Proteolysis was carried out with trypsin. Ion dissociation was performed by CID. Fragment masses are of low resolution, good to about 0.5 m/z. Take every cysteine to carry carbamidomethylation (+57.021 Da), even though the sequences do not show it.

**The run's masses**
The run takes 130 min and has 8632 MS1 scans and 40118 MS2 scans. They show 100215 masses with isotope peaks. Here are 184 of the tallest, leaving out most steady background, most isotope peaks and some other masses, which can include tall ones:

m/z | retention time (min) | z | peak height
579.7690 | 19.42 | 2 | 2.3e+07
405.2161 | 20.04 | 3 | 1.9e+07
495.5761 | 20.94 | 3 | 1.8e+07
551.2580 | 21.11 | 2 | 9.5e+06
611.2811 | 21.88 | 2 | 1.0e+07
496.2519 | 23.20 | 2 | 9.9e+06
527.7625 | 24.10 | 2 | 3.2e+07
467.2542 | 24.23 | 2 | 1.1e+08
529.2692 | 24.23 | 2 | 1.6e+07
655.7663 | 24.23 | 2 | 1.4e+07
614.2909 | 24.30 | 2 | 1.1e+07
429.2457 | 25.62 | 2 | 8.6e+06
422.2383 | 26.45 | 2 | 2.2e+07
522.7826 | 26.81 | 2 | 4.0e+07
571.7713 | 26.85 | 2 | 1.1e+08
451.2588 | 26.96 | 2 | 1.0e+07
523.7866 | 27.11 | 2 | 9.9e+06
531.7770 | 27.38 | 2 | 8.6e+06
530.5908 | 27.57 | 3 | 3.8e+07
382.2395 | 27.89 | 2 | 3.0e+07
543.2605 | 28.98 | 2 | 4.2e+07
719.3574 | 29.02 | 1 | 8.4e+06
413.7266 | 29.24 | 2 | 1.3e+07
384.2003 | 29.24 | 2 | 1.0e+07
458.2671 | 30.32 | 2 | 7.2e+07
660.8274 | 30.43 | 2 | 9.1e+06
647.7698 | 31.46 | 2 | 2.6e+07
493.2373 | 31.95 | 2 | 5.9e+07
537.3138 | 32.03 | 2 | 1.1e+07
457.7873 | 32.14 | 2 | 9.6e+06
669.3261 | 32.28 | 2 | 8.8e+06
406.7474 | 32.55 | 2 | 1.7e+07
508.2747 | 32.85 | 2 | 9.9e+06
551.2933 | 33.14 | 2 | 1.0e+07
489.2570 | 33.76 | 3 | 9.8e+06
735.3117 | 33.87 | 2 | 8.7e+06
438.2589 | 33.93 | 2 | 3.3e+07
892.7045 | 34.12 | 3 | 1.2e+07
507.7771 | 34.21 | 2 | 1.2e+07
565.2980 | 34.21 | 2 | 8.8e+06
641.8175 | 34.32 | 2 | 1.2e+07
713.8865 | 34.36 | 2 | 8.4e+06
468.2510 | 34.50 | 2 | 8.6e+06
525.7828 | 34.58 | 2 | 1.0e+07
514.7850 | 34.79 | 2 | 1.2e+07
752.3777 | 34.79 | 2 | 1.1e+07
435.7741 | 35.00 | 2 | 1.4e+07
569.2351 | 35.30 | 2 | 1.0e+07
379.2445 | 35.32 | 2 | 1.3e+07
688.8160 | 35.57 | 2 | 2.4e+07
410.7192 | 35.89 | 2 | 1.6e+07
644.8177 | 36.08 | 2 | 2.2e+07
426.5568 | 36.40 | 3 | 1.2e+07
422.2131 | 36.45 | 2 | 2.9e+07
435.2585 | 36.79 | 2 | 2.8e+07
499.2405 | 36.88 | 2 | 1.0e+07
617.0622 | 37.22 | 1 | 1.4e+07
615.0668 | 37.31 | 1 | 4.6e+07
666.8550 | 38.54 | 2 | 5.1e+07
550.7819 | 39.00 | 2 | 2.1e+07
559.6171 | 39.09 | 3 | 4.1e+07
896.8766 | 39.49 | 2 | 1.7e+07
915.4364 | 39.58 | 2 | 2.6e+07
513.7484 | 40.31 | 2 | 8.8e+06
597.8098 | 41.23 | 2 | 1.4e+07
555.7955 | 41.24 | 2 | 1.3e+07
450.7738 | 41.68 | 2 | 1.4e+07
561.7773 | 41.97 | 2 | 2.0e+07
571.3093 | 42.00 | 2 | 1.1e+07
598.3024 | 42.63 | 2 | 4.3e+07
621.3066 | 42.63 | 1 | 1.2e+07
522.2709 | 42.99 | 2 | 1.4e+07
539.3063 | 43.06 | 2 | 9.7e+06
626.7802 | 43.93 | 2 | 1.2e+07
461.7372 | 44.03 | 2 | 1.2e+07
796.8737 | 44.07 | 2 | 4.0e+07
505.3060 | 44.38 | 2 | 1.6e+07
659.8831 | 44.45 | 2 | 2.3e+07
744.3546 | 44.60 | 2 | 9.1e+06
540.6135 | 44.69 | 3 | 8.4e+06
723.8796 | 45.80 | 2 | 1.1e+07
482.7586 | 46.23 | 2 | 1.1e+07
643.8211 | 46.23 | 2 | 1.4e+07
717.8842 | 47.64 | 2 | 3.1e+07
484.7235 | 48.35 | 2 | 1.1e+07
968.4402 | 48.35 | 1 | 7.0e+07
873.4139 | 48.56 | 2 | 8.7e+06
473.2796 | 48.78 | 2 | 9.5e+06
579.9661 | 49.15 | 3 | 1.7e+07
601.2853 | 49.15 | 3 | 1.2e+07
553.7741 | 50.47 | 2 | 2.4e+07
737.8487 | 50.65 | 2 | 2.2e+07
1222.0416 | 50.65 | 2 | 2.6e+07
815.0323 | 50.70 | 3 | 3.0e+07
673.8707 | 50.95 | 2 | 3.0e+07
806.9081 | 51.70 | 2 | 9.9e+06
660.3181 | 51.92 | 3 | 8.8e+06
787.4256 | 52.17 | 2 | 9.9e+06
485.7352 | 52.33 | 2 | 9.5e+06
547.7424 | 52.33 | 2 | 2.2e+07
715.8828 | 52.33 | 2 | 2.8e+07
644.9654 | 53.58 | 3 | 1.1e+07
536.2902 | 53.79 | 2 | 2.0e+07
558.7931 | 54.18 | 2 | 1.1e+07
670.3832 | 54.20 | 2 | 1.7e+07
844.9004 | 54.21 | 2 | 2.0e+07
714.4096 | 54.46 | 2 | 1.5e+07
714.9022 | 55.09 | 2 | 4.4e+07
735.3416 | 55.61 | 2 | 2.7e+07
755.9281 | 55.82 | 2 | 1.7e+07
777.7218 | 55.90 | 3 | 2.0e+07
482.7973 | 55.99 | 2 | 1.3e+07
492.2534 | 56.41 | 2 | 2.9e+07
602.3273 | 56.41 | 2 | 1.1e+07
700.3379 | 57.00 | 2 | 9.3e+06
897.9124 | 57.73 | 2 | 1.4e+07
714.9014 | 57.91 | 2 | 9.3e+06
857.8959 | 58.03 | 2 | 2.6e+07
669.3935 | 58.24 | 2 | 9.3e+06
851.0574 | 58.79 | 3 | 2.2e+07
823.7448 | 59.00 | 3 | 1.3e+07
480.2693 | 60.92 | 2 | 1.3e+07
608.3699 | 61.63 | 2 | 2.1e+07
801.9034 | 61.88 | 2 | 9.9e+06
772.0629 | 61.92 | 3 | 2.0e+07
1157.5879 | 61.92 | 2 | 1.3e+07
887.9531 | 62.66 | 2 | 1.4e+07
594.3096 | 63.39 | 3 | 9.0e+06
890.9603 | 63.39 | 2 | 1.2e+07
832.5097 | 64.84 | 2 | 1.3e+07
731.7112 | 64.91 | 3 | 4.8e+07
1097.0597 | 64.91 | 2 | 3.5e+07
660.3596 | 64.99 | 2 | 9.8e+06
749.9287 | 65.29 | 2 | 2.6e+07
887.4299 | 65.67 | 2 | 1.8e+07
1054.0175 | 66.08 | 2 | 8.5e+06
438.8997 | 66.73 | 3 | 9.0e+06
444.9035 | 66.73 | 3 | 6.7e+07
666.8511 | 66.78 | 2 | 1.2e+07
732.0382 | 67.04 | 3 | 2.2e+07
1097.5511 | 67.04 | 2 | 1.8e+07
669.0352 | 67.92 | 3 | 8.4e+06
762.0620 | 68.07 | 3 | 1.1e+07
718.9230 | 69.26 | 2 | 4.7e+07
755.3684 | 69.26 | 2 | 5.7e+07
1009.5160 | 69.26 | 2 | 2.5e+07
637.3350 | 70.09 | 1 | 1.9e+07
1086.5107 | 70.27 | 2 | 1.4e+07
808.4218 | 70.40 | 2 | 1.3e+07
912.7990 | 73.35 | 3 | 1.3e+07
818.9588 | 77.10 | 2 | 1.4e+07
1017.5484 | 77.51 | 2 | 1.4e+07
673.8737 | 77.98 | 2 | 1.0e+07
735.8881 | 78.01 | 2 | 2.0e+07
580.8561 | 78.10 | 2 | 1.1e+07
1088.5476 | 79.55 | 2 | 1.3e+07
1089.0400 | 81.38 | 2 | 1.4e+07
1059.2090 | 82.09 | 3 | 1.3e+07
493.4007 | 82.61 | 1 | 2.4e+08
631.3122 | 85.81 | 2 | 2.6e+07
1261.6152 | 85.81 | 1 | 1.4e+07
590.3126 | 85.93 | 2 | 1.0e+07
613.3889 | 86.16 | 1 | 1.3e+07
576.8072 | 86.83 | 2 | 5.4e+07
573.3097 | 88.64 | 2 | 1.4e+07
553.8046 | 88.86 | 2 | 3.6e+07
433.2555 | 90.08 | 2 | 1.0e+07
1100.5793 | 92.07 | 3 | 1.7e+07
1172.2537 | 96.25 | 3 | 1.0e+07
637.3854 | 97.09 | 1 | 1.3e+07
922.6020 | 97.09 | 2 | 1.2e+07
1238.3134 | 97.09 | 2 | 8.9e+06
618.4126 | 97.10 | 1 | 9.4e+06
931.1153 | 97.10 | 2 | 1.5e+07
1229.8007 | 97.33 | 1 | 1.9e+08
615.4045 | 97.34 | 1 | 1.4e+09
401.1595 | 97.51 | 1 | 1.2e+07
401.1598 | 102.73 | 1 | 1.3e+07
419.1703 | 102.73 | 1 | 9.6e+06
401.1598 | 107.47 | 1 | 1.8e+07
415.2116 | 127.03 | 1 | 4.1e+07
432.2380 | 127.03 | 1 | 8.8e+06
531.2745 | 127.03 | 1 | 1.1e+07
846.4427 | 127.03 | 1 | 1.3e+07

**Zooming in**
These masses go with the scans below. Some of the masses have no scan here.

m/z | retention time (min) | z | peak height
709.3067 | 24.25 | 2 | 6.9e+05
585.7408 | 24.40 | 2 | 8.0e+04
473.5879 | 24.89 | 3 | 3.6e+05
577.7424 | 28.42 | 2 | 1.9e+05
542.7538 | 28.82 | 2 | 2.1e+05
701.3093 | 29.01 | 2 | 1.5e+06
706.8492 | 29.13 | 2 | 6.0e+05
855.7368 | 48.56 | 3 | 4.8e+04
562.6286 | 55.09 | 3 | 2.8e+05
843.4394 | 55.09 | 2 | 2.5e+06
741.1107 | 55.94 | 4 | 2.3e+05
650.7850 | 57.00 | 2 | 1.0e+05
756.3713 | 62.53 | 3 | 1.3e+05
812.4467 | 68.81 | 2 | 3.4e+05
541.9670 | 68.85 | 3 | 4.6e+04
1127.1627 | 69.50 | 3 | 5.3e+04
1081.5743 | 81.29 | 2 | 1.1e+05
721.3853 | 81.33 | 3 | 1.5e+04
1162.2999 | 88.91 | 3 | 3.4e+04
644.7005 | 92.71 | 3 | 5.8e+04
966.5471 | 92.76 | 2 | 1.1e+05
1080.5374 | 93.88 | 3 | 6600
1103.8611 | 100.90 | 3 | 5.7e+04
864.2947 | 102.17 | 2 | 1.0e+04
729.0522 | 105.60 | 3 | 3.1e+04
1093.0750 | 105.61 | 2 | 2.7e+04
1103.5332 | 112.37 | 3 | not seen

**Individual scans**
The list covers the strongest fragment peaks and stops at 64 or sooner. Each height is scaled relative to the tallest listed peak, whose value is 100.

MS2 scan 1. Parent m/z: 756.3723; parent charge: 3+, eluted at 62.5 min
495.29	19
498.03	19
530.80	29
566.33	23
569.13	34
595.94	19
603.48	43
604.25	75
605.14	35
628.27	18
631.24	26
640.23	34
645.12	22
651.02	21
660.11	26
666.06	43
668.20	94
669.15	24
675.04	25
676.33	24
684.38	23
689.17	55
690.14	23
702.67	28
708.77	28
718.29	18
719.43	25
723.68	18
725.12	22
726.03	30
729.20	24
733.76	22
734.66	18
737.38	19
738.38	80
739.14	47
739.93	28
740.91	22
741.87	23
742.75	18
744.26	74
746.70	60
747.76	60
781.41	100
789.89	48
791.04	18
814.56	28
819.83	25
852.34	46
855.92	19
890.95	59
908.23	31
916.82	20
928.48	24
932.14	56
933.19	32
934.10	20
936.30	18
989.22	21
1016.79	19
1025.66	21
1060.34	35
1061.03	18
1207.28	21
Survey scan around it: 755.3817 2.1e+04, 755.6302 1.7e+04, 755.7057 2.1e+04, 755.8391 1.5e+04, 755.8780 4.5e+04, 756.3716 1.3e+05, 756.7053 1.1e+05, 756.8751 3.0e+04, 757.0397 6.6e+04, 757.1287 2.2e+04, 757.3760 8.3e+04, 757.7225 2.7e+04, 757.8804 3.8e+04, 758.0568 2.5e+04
Possible peptides: {"IFRPDNFVFAQN(deam)GAGNNWAK": 0.75, "IFRPDNFVFAQNGAGNN(deam)WAK": 0.05, "IFRPDNFVFAQNGAGN(deam)NWAK": 0.05}
Marked peaks (first sequence): 495.29: b8++ | 530.80: y10++ | 566.33: y11++ | 604.25: b10++ | 640.23: y12++ | 668.20: b11++ | 689.17: y6 | 690.14: y6 iso1 | 726.03: b12++ | 789.89: b14++ | 819.83: y15++ | 932.14: y9 or b17++ | 989.22: b8 | 1025.66: b18++ | 1060.34: y10 | 1061.03: b19++

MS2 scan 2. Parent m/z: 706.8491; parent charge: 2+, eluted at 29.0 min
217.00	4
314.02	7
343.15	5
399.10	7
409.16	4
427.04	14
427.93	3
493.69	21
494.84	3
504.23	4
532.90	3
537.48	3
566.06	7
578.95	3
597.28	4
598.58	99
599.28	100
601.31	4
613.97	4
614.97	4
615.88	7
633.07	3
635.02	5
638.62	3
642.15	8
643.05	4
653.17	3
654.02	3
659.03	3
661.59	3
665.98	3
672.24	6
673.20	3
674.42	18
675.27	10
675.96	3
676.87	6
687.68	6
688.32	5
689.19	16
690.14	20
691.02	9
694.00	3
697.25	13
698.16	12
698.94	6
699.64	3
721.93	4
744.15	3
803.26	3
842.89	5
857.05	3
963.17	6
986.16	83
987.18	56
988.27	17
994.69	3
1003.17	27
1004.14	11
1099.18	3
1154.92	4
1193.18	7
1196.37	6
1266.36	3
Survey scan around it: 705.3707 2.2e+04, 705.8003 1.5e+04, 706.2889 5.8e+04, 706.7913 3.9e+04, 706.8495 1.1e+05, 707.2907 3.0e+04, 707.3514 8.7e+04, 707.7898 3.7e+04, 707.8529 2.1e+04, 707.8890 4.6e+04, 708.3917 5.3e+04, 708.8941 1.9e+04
Possible peptides: {"SEPIPESNSEPVK": 0.75}
Marked peaks: 217.00: b2 | 314.02: b3 | 343.15: y3 | 399.10: a4 | 409.16: b4-H2O | 427.04: b4 | 427.93: b4 iso1 | 493.69: y9++ | 599.28: y11++ | 635.02: b6-H2O | 653.17: b6 | 986.16: y9 | 987.18: y9 iso1 | 1196.37: y11 | 1266.36: b12

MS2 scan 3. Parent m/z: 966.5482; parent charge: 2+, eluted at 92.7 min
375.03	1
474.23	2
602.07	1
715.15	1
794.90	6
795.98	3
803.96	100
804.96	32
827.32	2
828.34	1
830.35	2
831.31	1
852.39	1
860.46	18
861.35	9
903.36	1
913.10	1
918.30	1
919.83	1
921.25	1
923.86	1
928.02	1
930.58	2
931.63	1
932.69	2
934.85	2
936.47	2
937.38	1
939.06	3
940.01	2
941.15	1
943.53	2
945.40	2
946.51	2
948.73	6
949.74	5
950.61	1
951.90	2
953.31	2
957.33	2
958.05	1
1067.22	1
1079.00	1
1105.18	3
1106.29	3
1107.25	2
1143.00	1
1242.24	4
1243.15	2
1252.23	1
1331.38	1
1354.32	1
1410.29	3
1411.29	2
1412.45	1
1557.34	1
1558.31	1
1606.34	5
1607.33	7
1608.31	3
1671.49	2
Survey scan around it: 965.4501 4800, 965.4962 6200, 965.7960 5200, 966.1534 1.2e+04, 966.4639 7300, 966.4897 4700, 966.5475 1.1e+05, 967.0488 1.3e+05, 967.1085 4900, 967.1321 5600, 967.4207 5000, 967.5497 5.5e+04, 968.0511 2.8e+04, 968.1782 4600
Possible peptides: {"LVIPVGTFFQDLQVIDK": 0.99}
Marked peaks: 794.90: y14-H2O++ | 803.96: y14++ | 830.35: y7 | 831.31: y7 iso1 | 860.46: y15++

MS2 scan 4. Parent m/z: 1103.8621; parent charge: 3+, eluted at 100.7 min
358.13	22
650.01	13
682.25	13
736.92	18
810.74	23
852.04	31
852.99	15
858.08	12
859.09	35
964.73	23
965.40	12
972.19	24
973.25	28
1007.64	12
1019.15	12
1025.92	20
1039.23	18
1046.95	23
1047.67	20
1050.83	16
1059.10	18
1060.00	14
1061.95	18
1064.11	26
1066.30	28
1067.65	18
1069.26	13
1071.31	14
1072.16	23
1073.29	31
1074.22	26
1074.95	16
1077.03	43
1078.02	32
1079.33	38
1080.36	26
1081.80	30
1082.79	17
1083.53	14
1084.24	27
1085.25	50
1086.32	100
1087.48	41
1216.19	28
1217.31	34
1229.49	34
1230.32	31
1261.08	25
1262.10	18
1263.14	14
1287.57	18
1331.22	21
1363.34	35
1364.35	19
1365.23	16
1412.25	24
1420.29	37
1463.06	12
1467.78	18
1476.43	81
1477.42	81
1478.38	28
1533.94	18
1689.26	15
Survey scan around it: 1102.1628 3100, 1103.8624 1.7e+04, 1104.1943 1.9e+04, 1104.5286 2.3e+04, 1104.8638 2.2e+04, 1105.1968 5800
Possible peptides: {"NQEDYSDPQALSDLLGSLFN(deam)ELSTEAINPK": 0.95}
Marked peaks: 358.13: y3 | 650.01: b5 | 682.25: y12++ | 736.92: b6 | 810.74: y15++ | 852.04: b7 | 852.99: b7 iso1 | 859.09: y8 | 964.73: b18-H2O++ | 972.19: y9 | 1047.67: b19++ | 1059.10: b9-H2O | 1060.00: b9-H2O iso1 | 1077.03: b9 | 1078.02: b9 iso1 | 1081.80: y20++ | 1084.24: y10-NH3 | 1216.19: y11 | 1229.49: y23++ | 1261.08: b11 | 1262.10: b11 iso1 | 1331.22: b12-NH3 | 1363.34: y12 | 1364.35: y12 iso1 | 1412.25: y26++ | 1420.29: b26++ | 1476.43: y13 | 1477.42: y13 iso1 | 1533.94: y28++ or b28++

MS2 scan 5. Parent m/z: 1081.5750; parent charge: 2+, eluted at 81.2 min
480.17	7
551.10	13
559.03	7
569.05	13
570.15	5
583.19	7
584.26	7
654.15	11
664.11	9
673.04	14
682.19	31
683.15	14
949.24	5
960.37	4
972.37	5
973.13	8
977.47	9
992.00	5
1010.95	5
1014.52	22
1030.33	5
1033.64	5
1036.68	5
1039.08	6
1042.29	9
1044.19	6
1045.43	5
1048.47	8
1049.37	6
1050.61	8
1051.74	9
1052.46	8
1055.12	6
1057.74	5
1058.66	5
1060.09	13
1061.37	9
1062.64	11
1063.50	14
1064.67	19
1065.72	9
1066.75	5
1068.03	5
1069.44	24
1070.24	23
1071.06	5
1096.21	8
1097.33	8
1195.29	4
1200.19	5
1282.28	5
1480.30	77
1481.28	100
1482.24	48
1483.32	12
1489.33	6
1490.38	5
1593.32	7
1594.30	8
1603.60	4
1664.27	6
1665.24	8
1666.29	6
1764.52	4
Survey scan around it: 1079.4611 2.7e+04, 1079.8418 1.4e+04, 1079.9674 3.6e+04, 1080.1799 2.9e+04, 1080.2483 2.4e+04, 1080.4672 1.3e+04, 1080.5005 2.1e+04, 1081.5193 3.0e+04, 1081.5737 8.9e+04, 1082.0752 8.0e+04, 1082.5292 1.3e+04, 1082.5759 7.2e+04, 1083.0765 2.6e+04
Possible peptides: {"EIGVVAIPTSVFYLNPEEGK": 0.99}
Marked peaks: 480.17: b5-H2O | 551.10: b6-H2O | 559.03: y5 | 569.05: b6 | 570.15: b6 iso1 | 654.15: a7 | 664.11: b7-H2O | 673.04: y6 | 682.19: b7 | 683.15: b7 iso1 | 960.37: y18++ | 1048.47: b11-H2O | 1049.37: b11-H2O iso1 | 1096.21: y9 | 1282.28: y11 | 1480.30: y13 | 1603.60: b15

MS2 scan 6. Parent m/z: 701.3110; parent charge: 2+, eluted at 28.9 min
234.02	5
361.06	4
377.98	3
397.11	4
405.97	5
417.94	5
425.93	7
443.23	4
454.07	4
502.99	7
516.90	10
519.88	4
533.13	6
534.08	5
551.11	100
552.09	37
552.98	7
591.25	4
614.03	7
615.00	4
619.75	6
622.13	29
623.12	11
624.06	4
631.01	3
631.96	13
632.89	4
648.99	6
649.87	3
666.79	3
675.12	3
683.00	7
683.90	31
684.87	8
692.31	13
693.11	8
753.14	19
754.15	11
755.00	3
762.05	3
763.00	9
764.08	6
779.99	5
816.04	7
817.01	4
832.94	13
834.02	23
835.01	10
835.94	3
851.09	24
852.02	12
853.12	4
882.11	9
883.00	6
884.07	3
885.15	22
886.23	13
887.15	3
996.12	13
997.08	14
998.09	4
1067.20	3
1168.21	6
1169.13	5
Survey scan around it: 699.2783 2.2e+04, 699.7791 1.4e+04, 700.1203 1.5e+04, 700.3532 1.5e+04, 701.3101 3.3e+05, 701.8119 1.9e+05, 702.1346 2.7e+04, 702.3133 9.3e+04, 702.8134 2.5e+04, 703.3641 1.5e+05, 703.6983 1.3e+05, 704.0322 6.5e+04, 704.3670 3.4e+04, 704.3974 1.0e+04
Possible peptides: {"YGGGANEMAPGYSK": 0.99}
Marked peaks: 234.02: y2 | 377.98: a5 | 397.11: y3 | 405.97: b5 | 454.07: y4 | 502.99: b6-NH3 | 519.88: b6 | 533.13: y5-H2O | 551.11: y5 | 552.09: y5 iso1 | 591.25: y12++ | 622.13: y6 | 623.12: y6 iso1 | 631.01: b7-H2O | 631.96: b7-NH3 | 632.89: b7-NH3 iso1 | 648.99: b7 | 649.87: b7 iso1 | 692.31: prec-H2O++ | 753.14: y7 | 754.15: y7 iso1 | 762.05: b8-H2O | 763.00: b8-NH3 | 779.99: b8 | 834.02: b9-NH3 | 835.01: b9-NH3 iso1 | 851.09: b9 | 852.02: b9 iso1 | 882.11: y8 | 996.12: y9 | 1067.20: y10 | 1168.21: b12 | 1169.13: b12 iso1

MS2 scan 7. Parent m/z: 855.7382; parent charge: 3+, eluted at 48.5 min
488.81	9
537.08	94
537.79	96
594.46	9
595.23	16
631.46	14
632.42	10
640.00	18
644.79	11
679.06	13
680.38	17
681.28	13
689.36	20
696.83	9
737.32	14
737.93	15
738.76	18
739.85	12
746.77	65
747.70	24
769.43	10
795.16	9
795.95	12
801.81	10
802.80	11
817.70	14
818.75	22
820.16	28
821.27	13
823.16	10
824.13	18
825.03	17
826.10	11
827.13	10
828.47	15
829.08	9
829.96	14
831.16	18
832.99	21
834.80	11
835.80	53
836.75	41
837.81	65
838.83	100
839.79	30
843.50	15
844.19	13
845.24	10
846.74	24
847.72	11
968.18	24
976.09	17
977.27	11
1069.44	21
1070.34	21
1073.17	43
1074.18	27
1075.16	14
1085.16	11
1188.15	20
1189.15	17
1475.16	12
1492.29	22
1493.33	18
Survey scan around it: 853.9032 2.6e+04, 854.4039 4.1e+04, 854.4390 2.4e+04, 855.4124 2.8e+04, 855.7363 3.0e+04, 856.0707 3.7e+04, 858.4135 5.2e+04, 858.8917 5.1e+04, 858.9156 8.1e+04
Possible peptides: {"QMLEENKEYIVDPPTVETCNR": 0.90}
Marked peaks: 537.08: y9++ | 594.46: y10++ | 679.06: y5 | 689.36: b11++ | 746.77: b12++ | 769.43: y19+++ | 795.16: b13++ | 834.80: b14-H2O++ | 837.81: y14-H2O++ | 843.50: b14++ | 846.74: y14++ | 968.18: y16++ | 976.09: y8 | 977.27: y8 iso1 | 1073.17: y9 | 1074.18: y9 iso1 | 1188.15: y10 | 1189.15: y10 iso1 | 1492.29: b12 | 1493.33: b12 iso1

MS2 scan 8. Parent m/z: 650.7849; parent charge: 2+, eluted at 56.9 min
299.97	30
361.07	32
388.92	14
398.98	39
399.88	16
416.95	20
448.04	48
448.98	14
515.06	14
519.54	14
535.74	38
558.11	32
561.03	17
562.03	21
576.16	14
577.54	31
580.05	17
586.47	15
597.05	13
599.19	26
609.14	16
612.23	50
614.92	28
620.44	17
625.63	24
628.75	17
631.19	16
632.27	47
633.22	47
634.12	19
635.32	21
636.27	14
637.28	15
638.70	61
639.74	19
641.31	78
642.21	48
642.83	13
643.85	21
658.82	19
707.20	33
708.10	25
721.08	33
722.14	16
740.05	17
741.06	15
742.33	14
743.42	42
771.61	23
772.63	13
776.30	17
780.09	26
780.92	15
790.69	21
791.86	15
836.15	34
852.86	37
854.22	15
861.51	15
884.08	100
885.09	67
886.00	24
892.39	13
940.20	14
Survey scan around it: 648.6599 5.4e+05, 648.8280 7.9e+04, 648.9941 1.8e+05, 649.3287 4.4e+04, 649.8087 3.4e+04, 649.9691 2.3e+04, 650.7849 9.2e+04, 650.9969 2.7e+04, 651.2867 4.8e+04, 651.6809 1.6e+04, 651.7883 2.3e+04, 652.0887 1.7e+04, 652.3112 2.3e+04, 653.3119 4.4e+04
Possible peptides: {"DDSVYCLSWR": 0.99}
Marked peaks: 299.97: b3-H2O | 361.07: y2 | 388.92: a4 | 398.98: b4-H2O | 416.95: b4 | 448.04: y3 | 448.98: y3 iso1 | 535.74: y8++ | 561.03: y4 | 562.03: b5-H2O | 580.05: b5 | 641.31: prec-H2O++ | 721.08: y5 | 722.14: y5 iso1 | 740.05: b6 | 884.08: y6 | 885.09: y6 iso1 | 940.20: b8

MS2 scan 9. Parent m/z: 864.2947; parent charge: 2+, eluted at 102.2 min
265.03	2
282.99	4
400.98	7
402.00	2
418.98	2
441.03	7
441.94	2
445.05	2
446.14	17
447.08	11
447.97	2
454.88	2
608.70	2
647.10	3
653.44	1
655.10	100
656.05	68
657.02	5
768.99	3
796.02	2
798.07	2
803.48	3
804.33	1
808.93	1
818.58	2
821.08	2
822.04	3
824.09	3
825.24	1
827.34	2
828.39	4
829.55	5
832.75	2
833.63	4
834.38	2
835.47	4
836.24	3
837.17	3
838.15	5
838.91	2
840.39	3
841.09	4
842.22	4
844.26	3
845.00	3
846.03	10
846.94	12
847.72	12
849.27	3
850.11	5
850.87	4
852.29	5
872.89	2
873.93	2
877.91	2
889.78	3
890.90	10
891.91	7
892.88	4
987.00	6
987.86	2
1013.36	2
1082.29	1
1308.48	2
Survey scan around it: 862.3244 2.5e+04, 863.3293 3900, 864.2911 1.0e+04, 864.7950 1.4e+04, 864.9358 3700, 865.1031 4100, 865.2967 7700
Possible peptides: no peptide assigned

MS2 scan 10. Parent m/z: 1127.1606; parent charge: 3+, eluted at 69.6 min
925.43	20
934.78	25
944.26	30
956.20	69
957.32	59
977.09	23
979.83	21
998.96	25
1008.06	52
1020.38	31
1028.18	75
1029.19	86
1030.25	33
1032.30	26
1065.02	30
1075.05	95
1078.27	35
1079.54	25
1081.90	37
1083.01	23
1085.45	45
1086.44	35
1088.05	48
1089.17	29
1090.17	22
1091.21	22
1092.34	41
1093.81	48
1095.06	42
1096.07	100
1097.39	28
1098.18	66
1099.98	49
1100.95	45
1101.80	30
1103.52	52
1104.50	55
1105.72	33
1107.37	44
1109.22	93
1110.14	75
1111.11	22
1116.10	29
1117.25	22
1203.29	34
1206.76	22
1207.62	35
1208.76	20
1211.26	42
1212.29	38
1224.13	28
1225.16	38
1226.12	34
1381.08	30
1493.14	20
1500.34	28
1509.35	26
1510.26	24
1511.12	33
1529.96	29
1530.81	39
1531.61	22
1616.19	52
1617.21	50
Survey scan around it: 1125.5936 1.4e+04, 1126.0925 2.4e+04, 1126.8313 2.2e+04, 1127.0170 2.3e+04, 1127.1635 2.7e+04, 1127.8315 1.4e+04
Possible peptides: {"LGDLM(ox)NESHYSCSVLYECSCPELEELVK as its M+2 isotope": 0.45}
Marked peaks: 934.78: y15++ or b16-H2O++ | 998.96: b17-H2O++ | 1008.06: b17++ | 1088.05: b18++ | 1381.08: b23++ | 1616.19: b27++

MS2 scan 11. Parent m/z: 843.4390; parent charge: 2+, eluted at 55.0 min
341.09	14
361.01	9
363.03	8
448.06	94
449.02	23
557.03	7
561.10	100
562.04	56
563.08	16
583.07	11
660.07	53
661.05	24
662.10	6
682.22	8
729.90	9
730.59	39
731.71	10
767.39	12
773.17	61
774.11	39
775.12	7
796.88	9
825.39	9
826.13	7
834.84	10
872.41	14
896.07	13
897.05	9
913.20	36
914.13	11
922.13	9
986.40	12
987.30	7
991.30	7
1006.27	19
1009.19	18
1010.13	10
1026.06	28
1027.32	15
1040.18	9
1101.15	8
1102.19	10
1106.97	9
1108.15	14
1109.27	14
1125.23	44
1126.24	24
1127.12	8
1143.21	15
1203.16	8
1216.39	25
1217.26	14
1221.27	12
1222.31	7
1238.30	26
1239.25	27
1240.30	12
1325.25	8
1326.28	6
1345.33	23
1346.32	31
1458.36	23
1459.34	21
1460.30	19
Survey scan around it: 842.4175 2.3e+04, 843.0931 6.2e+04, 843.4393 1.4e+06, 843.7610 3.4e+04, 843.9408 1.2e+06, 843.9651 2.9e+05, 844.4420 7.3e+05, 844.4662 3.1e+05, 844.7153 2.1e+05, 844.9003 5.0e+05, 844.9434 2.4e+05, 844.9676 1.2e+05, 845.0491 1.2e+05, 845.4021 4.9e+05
Possible peptides: {"VQIEDDNVLVISGER": 0.99}
Marked peaks: 341.09: b3 | 361.01: y3 | 448.06: y4 | 449.02: y4 iso1 | 557.03: a5 | 561.10: y5 | 660.07: y6 | 661.05: y6 iso1 | 682.22: b6-H2O | 729.90: y13++ | 773.17: y7 | 774.11: y7 iso1 | 872.41: y8 | 896.07: b8-NH3 | 897.05: b8-NH3 iso1 | 913.20: b8 | 914.13: b8 iso1 | 986.40: y9 | 987.30: y9 iso1 | 1009.19: b9-NH3 | 1010.13: b9-NH3 iso1 | 1026.06: b9 | 1101.15: y10 | 1108.15: b10-NH3 | 1125.23: b10 | 1126.24: b10 iso1 | 1216.39: y11 | 1217.26: y11 iso1 | 1221.27: b11-NH3 | 1222.31: b11-NH3 iso1 | 1238.30: b11 | 1325.25: b12 | 1326.28: b12 iso1 | 1345.33: y12 | 1458.36: y13 | 1459.34: y13 iso1

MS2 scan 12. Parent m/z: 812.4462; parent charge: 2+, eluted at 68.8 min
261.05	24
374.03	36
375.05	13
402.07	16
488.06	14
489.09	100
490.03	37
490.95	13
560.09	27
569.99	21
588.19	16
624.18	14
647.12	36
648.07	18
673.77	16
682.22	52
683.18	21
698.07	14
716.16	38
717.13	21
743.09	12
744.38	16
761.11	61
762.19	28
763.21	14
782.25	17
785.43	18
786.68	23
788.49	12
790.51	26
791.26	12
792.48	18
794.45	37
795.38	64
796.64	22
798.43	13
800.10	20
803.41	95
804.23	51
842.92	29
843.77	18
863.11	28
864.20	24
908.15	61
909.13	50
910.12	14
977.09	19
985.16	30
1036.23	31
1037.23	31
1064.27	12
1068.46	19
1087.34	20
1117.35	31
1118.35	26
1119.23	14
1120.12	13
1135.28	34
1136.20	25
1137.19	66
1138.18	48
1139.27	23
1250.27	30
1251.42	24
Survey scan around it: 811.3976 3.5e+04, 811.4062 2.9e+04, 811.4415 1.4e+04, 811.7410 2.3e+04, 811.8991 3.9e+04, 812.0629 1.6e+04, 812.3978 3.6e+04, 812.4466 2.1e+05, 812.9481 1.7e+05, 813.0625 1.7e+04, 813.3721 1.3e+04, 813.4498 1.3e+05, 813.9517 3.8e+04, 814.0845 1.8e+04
Possible peptides: {"IFILTQFNSASLNR": 0.99}
Marked peaks: 374.03: b3 | 402.07: y3 | 489.09: y4 | 490.03: y4 iso1 | 560.09: y5 | 588.19: b5 | 647.12: y6 | 648.07: y6 iso1 | 682.22: y12++ | 698.07: b6-H2O | 716.16: b6 | 717.13: b6 iso1 | 743.09: y7-H2O | 761.11: y7 | 762.19: y7 iso1 | 803.41: prec-H2O++ | 863.11: b7 | 908.15: y8 | 1036.23: y9 | 1064.27: b9 | 1117.35: b10-H2O | 1135.28: b10 | 1136.20: b10 iso1 | 1137.19: y10 | 1138.18: y10 iso1 | 1250.27: y11 | 1251.42: y11 iso1

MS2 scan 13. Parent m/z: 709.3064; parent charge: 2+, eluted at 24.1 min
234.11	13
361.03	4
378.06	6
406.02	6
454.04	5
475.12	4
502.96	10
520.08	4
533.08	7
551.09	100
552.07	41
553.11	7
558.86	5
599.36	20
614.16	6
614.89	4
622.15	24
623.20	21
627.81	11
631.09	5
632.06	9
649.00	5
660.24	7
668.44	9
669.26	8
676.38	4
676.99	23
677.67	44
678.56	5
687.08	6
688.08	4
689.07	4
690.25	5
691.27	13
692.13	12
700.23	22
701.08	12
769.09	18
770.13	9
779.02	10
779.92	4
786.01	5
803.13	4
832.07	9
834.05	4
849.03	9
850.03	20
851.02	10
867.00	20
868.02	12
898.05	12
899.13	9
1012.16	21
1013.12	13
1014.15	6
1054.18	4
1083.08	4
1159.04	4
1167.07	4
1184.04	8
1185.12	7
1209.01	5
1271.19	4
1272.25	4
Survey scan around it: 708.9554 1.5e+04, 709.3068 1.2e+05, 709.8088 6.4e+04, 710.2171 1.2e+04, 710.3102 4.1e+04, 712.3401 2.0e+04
Compared with scan 6, the neutral mass is about 15.99 Da heavier. Recurring here: scan 6's b5, b6, b7, y2, y4, y5 and y6. Moved by the same mass: that scan's b9 to 867.00, b12 to 1184.04, y7 to 769.09, y8 to 898.05, y9 to 1012.16.
Possible peptides: {"YGGGANEM(ox)APGYSK": 0.99}
Marked peaks: 234.11: y2 | 378.06: a5 | 406.02: b5 | 454.04: y4 | 502.96: b6-NH3 | 520.08: b6 | 551.09: y5 | 552.07: y5 iso1 | 599.36: y12++ | 622.15: y6 | 627.81: y13++ | 631.09: b7-H2O | 632.06: b7-NH3 | 649.00: b7 | 700.23: prec-H2O++ | 769.09: y7 | 770.13: y7 iso1 | 779.02: b8-NH3 | 779.92: b8-NH3 iso1 | 849.03: b9-H2O | 850.03: b9-NH3 | 851.02: b9-NH3 iso1 | 867.00: b9 | 868.02: b9 iso1 | 898.05: y8 | 899.13: y8 iso1 | 1012.16: y9 | 1013.12: y9 iso1 | 1167.07: b12-NH3 | 1184.04: b12 | 1185.12: b12 iso1 | 1271.19: b13

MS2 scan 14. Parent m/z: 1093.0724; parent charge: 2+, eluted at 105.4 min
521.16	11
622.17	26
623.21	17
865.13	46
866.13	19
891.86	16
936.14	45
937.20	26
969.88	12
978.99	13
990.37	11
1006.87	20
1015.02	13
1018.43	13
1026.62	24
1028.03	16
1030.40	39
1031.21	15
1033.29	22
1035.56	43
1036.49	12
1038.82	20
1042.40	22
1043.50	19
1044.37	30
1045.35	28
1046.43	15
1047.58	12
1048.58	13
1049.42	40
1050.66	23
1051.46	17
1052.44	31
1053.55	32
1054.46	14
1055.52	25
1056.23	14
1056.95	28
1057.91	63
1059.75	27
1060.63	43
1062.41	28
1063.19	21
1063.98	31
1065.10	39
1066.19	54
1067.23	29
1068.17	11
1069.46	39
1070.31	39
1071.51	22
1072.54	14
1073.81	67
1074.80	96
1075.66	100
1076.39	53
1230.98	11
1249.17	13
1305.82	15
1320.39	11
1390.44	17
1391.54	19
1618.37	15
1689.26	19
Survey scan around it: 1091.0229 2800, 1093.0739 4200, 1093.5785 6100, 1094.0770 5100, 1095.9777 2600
Possible peptides: {"DGGPVAANINNLLAGWTQVFK": 0.99}
Marked peaks: 521.16: y4 | 622.17: y5 | 865.13: y7 | 866.13: y7 iso1 | 936.14: y8 | 937.20: y8 iso1 | 1006.87: y19++ | 1035.56: y20++ | 1049.42: y9 | 1320.39: b14 | 1390.44: y12

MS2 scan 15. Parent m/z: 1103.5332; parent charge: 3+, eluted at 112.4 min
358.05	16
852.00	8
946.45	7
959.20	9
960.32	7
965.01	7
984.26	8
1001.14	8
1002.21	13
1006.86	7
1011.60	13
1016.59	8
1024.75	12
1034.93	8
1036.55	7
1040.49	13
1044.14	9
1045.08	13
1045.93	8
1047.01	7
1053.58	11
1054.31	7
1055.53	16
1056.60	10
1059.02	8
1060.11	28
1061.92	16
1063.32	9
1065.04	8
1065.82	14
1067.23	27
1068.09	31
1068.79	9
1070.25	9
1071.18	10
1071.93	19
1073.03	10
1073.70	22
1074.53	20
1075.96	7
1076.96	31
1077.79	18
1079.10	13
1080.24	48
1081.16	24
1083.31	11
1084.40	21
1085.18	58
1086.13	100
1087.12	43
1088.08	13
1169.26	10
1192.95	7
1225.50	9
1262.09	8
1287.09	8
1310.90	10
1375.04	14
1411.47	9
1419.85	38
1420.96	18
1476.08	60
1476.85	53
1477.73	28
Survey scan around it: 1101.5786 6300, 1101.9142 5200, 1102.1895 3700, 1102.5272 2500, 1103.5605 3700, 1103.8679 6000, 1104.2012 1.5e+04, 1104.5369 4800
Possible peptides: {"NQEDYSDPQALSDLLGSLFNELSTEAINPK": 0.90}
Marked peaks: 358.05: y3 | 965.01: b18-H2O++ | 1024.75: y19++ | 1169.26: b21++ | 1225.50: b22++ | 1287.09: y24++ | 1310.90: b24-H2O++ | 1419.85: b26++ | 1476.08: y13 or b27++

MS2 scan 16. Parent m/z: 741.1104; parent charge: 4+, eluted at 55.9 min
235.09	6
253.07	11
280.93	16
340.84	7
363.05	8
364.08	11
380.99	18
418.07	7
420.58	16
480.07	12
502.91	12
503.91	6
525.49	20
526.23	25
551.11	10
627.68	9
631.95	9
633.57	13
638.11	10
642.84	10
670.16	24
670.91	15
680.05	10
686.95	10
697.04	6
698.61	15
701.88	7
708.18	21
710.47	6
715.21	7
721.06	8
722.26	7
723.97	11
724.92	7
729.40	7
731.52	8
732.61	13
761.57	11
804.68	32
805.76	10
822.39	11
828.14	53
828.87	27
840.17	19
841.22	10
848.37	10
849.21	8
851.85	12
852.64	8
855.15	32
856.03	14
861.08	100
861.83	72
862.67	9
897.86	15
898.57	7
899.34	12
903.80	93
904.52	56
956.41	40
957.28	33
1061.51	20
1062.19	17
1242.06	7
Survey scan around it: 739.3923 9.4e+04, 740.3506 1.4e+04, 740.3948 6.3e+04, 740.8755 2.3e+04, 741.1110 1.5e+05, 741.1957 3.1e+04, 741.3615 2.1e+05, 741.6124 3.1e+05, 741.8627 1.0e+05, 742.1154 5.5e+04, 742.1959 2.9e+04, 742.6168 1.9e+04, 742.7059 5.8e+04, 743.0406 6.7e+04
Possible peptides: {"AFHPPYKPSNDLIQSTDPICEAVQPH": 0.99}
Marked peaks: 235.09: y2-H2O | 253.07: y2 | 340.84: y6++ | 363.05: y3-H2O | 364.08: y3-NH3 | 380.99: y3 | 480.07: y4 | 551.11: y5 | 638.11: b17+++ | 708.18: b19+++ | 761.57: b20+++ | 828.14: b22+++ | 840.17: y7 or b15-NH3++ | 848.37: b15++ | 861.08: b23+++ | 899.34: b16++ | 903.80: b24+++ | 956.41: b17++ | 1242.06: b22++

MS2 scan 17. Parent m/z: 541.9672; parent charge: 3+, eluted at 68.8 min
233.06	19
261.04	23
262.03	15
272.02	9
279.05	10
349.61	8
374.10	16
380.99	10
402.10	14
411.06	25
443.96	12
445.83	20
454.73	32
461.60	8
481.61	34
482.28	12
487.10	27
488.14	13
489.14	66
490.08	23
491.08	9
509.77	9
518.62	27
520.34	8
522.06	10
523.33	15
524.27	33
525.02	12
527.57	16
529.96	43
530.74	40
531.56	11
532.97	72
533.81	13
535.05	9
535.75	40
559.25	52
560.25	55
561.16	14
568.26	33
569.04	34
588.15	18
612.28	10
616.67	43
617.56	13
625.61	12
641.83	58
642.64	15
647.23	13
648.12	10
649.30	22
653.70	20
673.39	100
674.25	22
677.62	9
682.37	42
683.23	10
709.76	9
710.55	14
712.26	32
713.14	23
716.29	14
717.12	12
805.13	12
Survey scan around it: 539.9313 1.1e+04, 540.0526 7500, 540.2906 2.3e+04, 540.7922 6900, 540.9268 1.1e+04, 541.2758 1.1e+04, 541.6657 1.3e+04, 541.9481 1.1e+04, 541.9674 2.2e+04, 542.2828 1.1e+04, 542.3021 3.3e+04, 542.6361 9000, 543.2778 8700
Same neutral mass as scan 12, at another charge and at about the same time. Recurring here: scan 12's b3, b5, b6, y3, y4, y5, y6 and y12++.
Possible peptides: {"IFILTQFNSASLNR": 0.99}
Marked peaks: 233.06: a2 | 261.04: b2 | 374.10: b3 | 402.10: y3 | 454.73: y8++ | 487.10: b4 | 489.14: y4 | 490.08: y4 iso1 | 518.62: y9++ | 532.97: b9++ | 559.25: b10-H2O++ | 560.25: y5 | 561.16: y5 iso1 | 568.26: b10++ | 569.04: y10++ | 588.15: b5 | 647.23: y6 | 682.37: y12++ | 716.29: b6

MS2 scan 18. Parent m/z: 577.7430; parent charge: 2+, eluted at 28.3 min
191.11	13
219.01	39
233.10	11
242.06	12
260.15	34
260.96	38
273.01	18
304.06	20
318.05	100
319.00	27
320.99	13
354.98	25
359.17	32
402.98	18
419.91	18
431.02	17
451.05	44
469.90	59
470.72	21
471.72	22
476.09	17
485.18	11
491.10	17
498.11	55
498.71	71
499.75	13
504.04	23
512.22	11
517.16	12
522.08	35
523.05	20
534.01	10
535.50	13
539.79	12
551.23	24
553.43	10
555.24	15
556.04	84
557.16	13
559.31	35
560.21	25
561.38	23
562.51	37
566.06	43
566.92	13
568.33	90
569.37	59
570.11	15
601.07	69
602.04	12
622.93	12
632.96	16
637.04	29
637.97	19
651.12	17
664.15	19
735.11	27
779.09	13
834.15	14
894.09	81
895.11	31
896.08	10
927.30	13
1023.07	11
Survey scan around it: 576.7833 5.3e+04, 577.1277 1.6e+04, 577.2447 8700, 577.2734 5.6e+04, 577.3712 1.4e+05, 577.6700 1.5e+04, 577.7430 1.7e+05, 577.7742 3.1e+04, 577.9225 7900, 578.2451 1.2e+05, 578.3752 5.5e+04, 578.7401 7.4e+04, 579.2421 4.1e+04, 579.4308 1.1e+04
Possible peptides: {"MEDQEAFER": 0.99}
Marked peaks: 233.10: a2 | 260.96: b2 | 304.06: y2 | 451.05: y3 | 504.04: b4 | 512.22: y8++ | 522.08: y4 | 568.33: prec-H2O++ | 632.96: b5 | 651.12: y5 | 779.09: y6 | 834.15: b7-NH3 | 894.09: y7 | 895.11: y7 iso1

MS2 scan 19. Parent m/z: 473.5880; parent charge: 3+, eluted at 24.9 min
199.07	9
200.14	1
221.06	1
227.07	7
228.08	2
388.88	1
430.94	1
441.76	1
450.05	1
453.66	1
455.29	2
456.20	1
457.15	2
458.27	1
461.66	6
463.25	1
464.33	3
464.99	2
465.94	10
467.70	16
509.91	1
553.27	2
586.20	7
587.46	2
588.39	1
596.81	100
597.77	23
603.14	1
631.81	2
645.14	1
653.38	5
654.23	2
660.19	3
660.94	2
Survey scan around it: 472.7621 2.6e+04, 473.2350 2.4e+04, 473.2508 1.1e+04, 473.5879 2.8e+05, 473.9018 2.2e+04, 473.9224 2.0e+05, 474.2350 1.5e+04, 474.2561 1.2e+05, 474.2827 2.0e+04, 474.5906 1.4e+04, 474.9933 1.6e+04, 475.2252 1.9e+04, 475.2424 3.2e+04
Possible peptides: no confident match

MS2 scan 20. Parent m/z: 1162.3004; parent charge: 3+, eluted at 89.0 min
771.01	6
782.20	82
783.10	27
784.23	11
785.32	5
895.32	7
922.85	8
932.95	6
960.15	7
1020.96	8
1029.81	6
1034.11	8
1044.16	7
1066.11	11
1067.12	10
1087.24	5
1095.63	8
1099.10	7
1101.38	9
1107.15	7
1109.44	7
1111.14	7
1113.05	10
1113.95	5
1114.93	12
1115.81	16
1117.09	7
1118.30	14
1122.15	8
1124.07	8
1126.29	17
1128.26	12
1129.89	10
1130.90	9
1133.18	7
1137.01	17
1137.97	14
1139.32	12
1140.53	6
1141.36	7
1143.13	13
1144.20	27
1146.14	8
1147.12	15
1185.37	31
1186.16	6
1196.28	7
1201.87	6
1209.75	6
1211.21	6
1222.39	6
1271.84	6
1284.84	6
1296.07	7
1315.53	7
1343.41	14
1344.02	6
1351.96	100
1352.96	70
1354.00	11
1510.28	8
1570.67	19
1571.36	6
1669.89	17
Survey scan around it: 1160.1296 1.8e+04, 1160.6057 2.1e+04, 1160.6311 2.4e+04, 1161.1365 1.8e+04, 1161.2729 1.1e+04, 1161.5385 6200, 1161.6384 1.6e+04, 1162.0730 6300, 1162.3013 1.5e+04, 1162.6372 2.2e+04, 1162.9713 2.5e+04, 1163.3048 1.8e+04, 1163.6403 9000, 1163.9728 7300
Possible peptides: {"ALAFVTLNSAKPGLQFIDNSLFAGNLPPELAQK": 0.90}
Marked peaks: 782.20: y7 | 783.10: y7 iso1 | 895.32: y8 | 1101.38: b21++ | 1137.01: y21++ | 1185.37: y22++ | 1351.96: b26++ | 1570.67: b30++ | 1669.89: b32++

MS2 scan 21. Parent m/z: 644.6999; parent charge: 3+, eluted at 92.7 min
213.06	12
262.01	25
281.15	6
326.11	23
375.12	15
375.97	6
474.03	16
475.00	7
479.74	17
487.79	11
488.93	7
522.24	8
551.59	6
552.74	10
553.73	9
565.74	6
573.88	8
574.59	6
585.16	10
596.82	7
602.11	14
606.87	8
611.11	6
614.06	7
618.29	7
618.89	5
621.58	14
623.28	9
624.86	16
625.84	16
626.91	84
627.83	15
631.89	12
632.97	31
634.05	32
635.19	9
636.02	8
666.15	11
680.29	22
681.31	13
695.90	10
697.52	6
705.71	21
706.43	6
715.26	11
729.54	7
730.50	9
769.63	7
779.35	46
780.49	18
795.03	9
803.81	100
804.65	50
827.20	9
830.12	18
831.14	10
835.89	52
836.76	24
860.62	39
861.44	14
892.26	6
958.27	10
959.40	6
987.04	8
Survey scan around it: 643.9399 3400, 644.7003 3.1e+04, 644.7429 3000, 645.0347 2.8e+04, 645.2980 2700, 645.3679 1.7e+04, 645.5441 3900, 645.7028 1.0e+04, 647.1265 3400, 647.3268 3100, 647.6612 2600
Possible peptides: {"LVIPVGTFFQDLQVIDK": 0.99}
Marked peaks: 213.06: b2 | 262.01: y2 | 326.11: b3 | 375.12: y3 | 474.03: y4 | 475.00: y4 iso1 | 479.74: y8++ | 487.79: b9++ | 522.24: b5 | 551.59: b10++ | 585.16: y5-NH3 | 602.11: y5 | 626.91: y10++ | 680.29: b7 | 681.31: b7 iso1 | 705.71: y12++ | 715.26: y6 | 779.35: b14++ | 803.81: y14++ | 835.89: b15++ | 860.62: y15++ | 958.27: y8 | 959.40: y8 iso1

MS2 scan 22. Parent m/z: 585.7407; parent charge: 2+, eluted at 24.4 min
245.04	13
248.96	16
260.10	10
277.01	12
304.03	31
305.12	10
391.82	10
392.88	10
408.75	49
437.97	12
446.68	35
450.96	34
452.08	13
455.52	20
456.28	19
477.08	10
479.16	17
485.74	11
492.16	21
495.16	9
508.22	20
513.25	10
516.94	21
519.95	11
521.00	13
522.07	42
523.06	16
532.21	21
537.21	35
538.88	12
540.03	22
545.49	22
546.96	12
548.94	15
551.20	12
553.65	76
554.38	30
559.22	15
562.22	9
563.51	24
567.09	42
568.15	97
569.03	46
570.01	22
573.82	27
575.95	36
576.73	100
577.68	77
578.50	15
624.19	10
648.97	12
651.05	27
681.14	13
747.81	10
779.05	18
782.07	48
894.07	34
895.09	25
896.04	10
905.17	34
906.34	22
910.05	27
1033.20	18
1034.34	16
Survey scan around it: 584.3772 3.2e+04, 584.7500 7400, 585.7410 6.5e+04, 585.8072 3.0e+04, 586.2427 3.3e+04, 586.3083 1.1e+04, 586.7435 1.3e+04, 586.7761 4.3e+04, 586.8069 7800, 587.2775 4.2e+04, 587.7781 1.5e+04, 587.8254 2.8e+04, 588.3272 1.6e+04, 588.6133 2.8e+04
Against scan 18, this peptide measures about 16.00 Da heavier. Shared peaks include scan 18's y2, y3, y4, y5, y6 and y7. Moved by the same mass: scan 18's b2 to 277.01, b4 to 519.95, b5 to 648.97.
Possible peptides: {"M(ox)EDQEAFER": 0.99}
Marked peaks: 248.96: a2 | 277.01: b2 | 304.03: y2 | 391.82: b3 | 450.96: y3 | 452.08: y3 iso1 | 519.95: b4 | 522.07: y4 | 523.06: y4 iso1 | 576.73: prec-H2O++ | 648.97: b5 | 651.05: y5 | 779.05: y6 | 894.07: y7 | 895.09: y7 iso1

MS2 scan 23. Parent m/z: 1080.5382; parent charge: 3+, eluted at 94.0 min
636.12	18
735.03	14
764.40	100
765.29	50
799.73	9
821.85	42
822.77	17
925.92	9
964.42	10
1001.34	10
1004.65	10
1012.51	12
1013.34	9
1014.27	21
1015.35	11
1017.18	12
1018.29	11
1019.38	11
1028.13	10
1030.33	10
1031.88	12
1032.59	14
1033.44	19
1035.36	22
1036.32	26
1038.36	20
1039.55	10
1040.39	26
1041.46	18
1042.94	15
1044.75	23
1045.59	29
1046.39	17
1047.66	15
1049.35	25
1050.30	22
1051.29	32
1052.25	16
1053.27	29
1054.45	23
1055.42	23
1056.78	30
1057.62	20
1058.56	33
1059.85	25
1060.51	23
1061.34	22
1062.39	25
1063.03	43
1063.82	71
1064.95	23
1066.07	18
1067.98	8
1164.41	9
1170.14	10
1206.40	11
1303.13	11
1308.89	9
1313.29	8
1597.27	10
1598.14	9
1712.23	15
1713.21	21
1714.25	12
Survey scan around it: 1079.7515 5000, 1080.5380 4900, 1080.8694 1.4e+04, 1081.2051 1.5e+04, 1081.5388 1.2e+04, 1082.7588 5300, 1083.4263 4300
Possible peptides: {"DVDAGVNSADLLAADAVDPPECPLVVFINSR": 0.90}
Marked peaks: 764.40: y13++ | 799.73: b17++ | 821.85: y14++ | 964.42: y17++ | 1040.39: b11-NH3 | 1041.46: b11-NH3 iso1 | 1044.75: y9 | 1206.40: y22++ | 1303.13: b26++

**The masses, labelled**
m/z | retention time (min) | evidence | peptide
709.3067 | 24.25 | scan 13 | YGGGANEM(ox)APGYSK
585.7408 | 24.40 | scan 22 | M(ox)EDQEAFER
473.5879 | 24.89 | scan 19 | unlabelled
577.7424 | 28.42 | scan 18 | MEDQEAFER
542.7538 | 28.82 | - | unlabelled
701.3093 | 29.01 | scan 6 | YGGGANEMAPGYSK
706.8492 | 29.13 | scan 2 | SEPIPESNSEPVK (uncertain)
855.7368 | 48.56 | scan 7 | QMLEENKEYIVDPPTVETCNR
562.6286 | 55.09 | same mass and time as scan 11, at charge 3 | VQIEDDNVLVISGER
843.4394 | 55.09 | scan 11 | VQIEDDNVLVISGER
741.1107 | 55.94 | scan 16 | AFHPPYKPSNDLIQSTDPICEAVQPH
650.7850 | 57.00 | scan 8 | DDSVYCLSWR
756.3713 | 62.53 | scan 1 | IFRPDNFVFAQN(deam)GAGNNWAK (site uncertain)
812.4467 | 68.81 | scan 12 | IFILTQFNSASLNR
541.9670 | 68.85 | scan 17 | IFILTQFNSASLNR
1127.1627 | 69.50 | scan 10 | LGDLM(ox)NESHYSCSVLYECSCPELEELVK as its M+2 isotope (only a guess)
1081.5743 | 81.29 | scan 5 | EIGVVAIPTSVFYLNPEEGK
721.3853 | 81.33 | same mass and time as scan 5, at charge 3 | EIGVVAIPTSVFYLNPEEGK
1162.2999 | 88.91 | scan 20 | ALAFVTLNSAKPGLQFIDNSLFAGNLPPELAQK
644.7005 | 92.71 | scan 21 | LVIPVGTFFQDLQVIDK
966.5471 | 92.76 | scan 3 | LVIPVGTFFQDLQVIDK
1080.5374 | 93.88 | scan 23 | DVDAGVNSADLLAADAVDPPECPLVVFINSR
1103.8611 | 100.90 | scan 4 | NQEDYSDPQALSDLLGSLFN(deam)ELSTEAINPK
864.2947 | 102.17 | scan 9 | unlabelled
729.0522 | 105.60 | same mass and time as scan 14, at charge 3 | DGGPVAANINNLLAGWTQVFK
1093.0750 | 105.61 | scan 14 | DGGPVAANINNLLAGWTQVFK
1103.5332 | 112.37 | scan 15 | NQEDYSDPQALSDLLGSLFNELSTEAINPK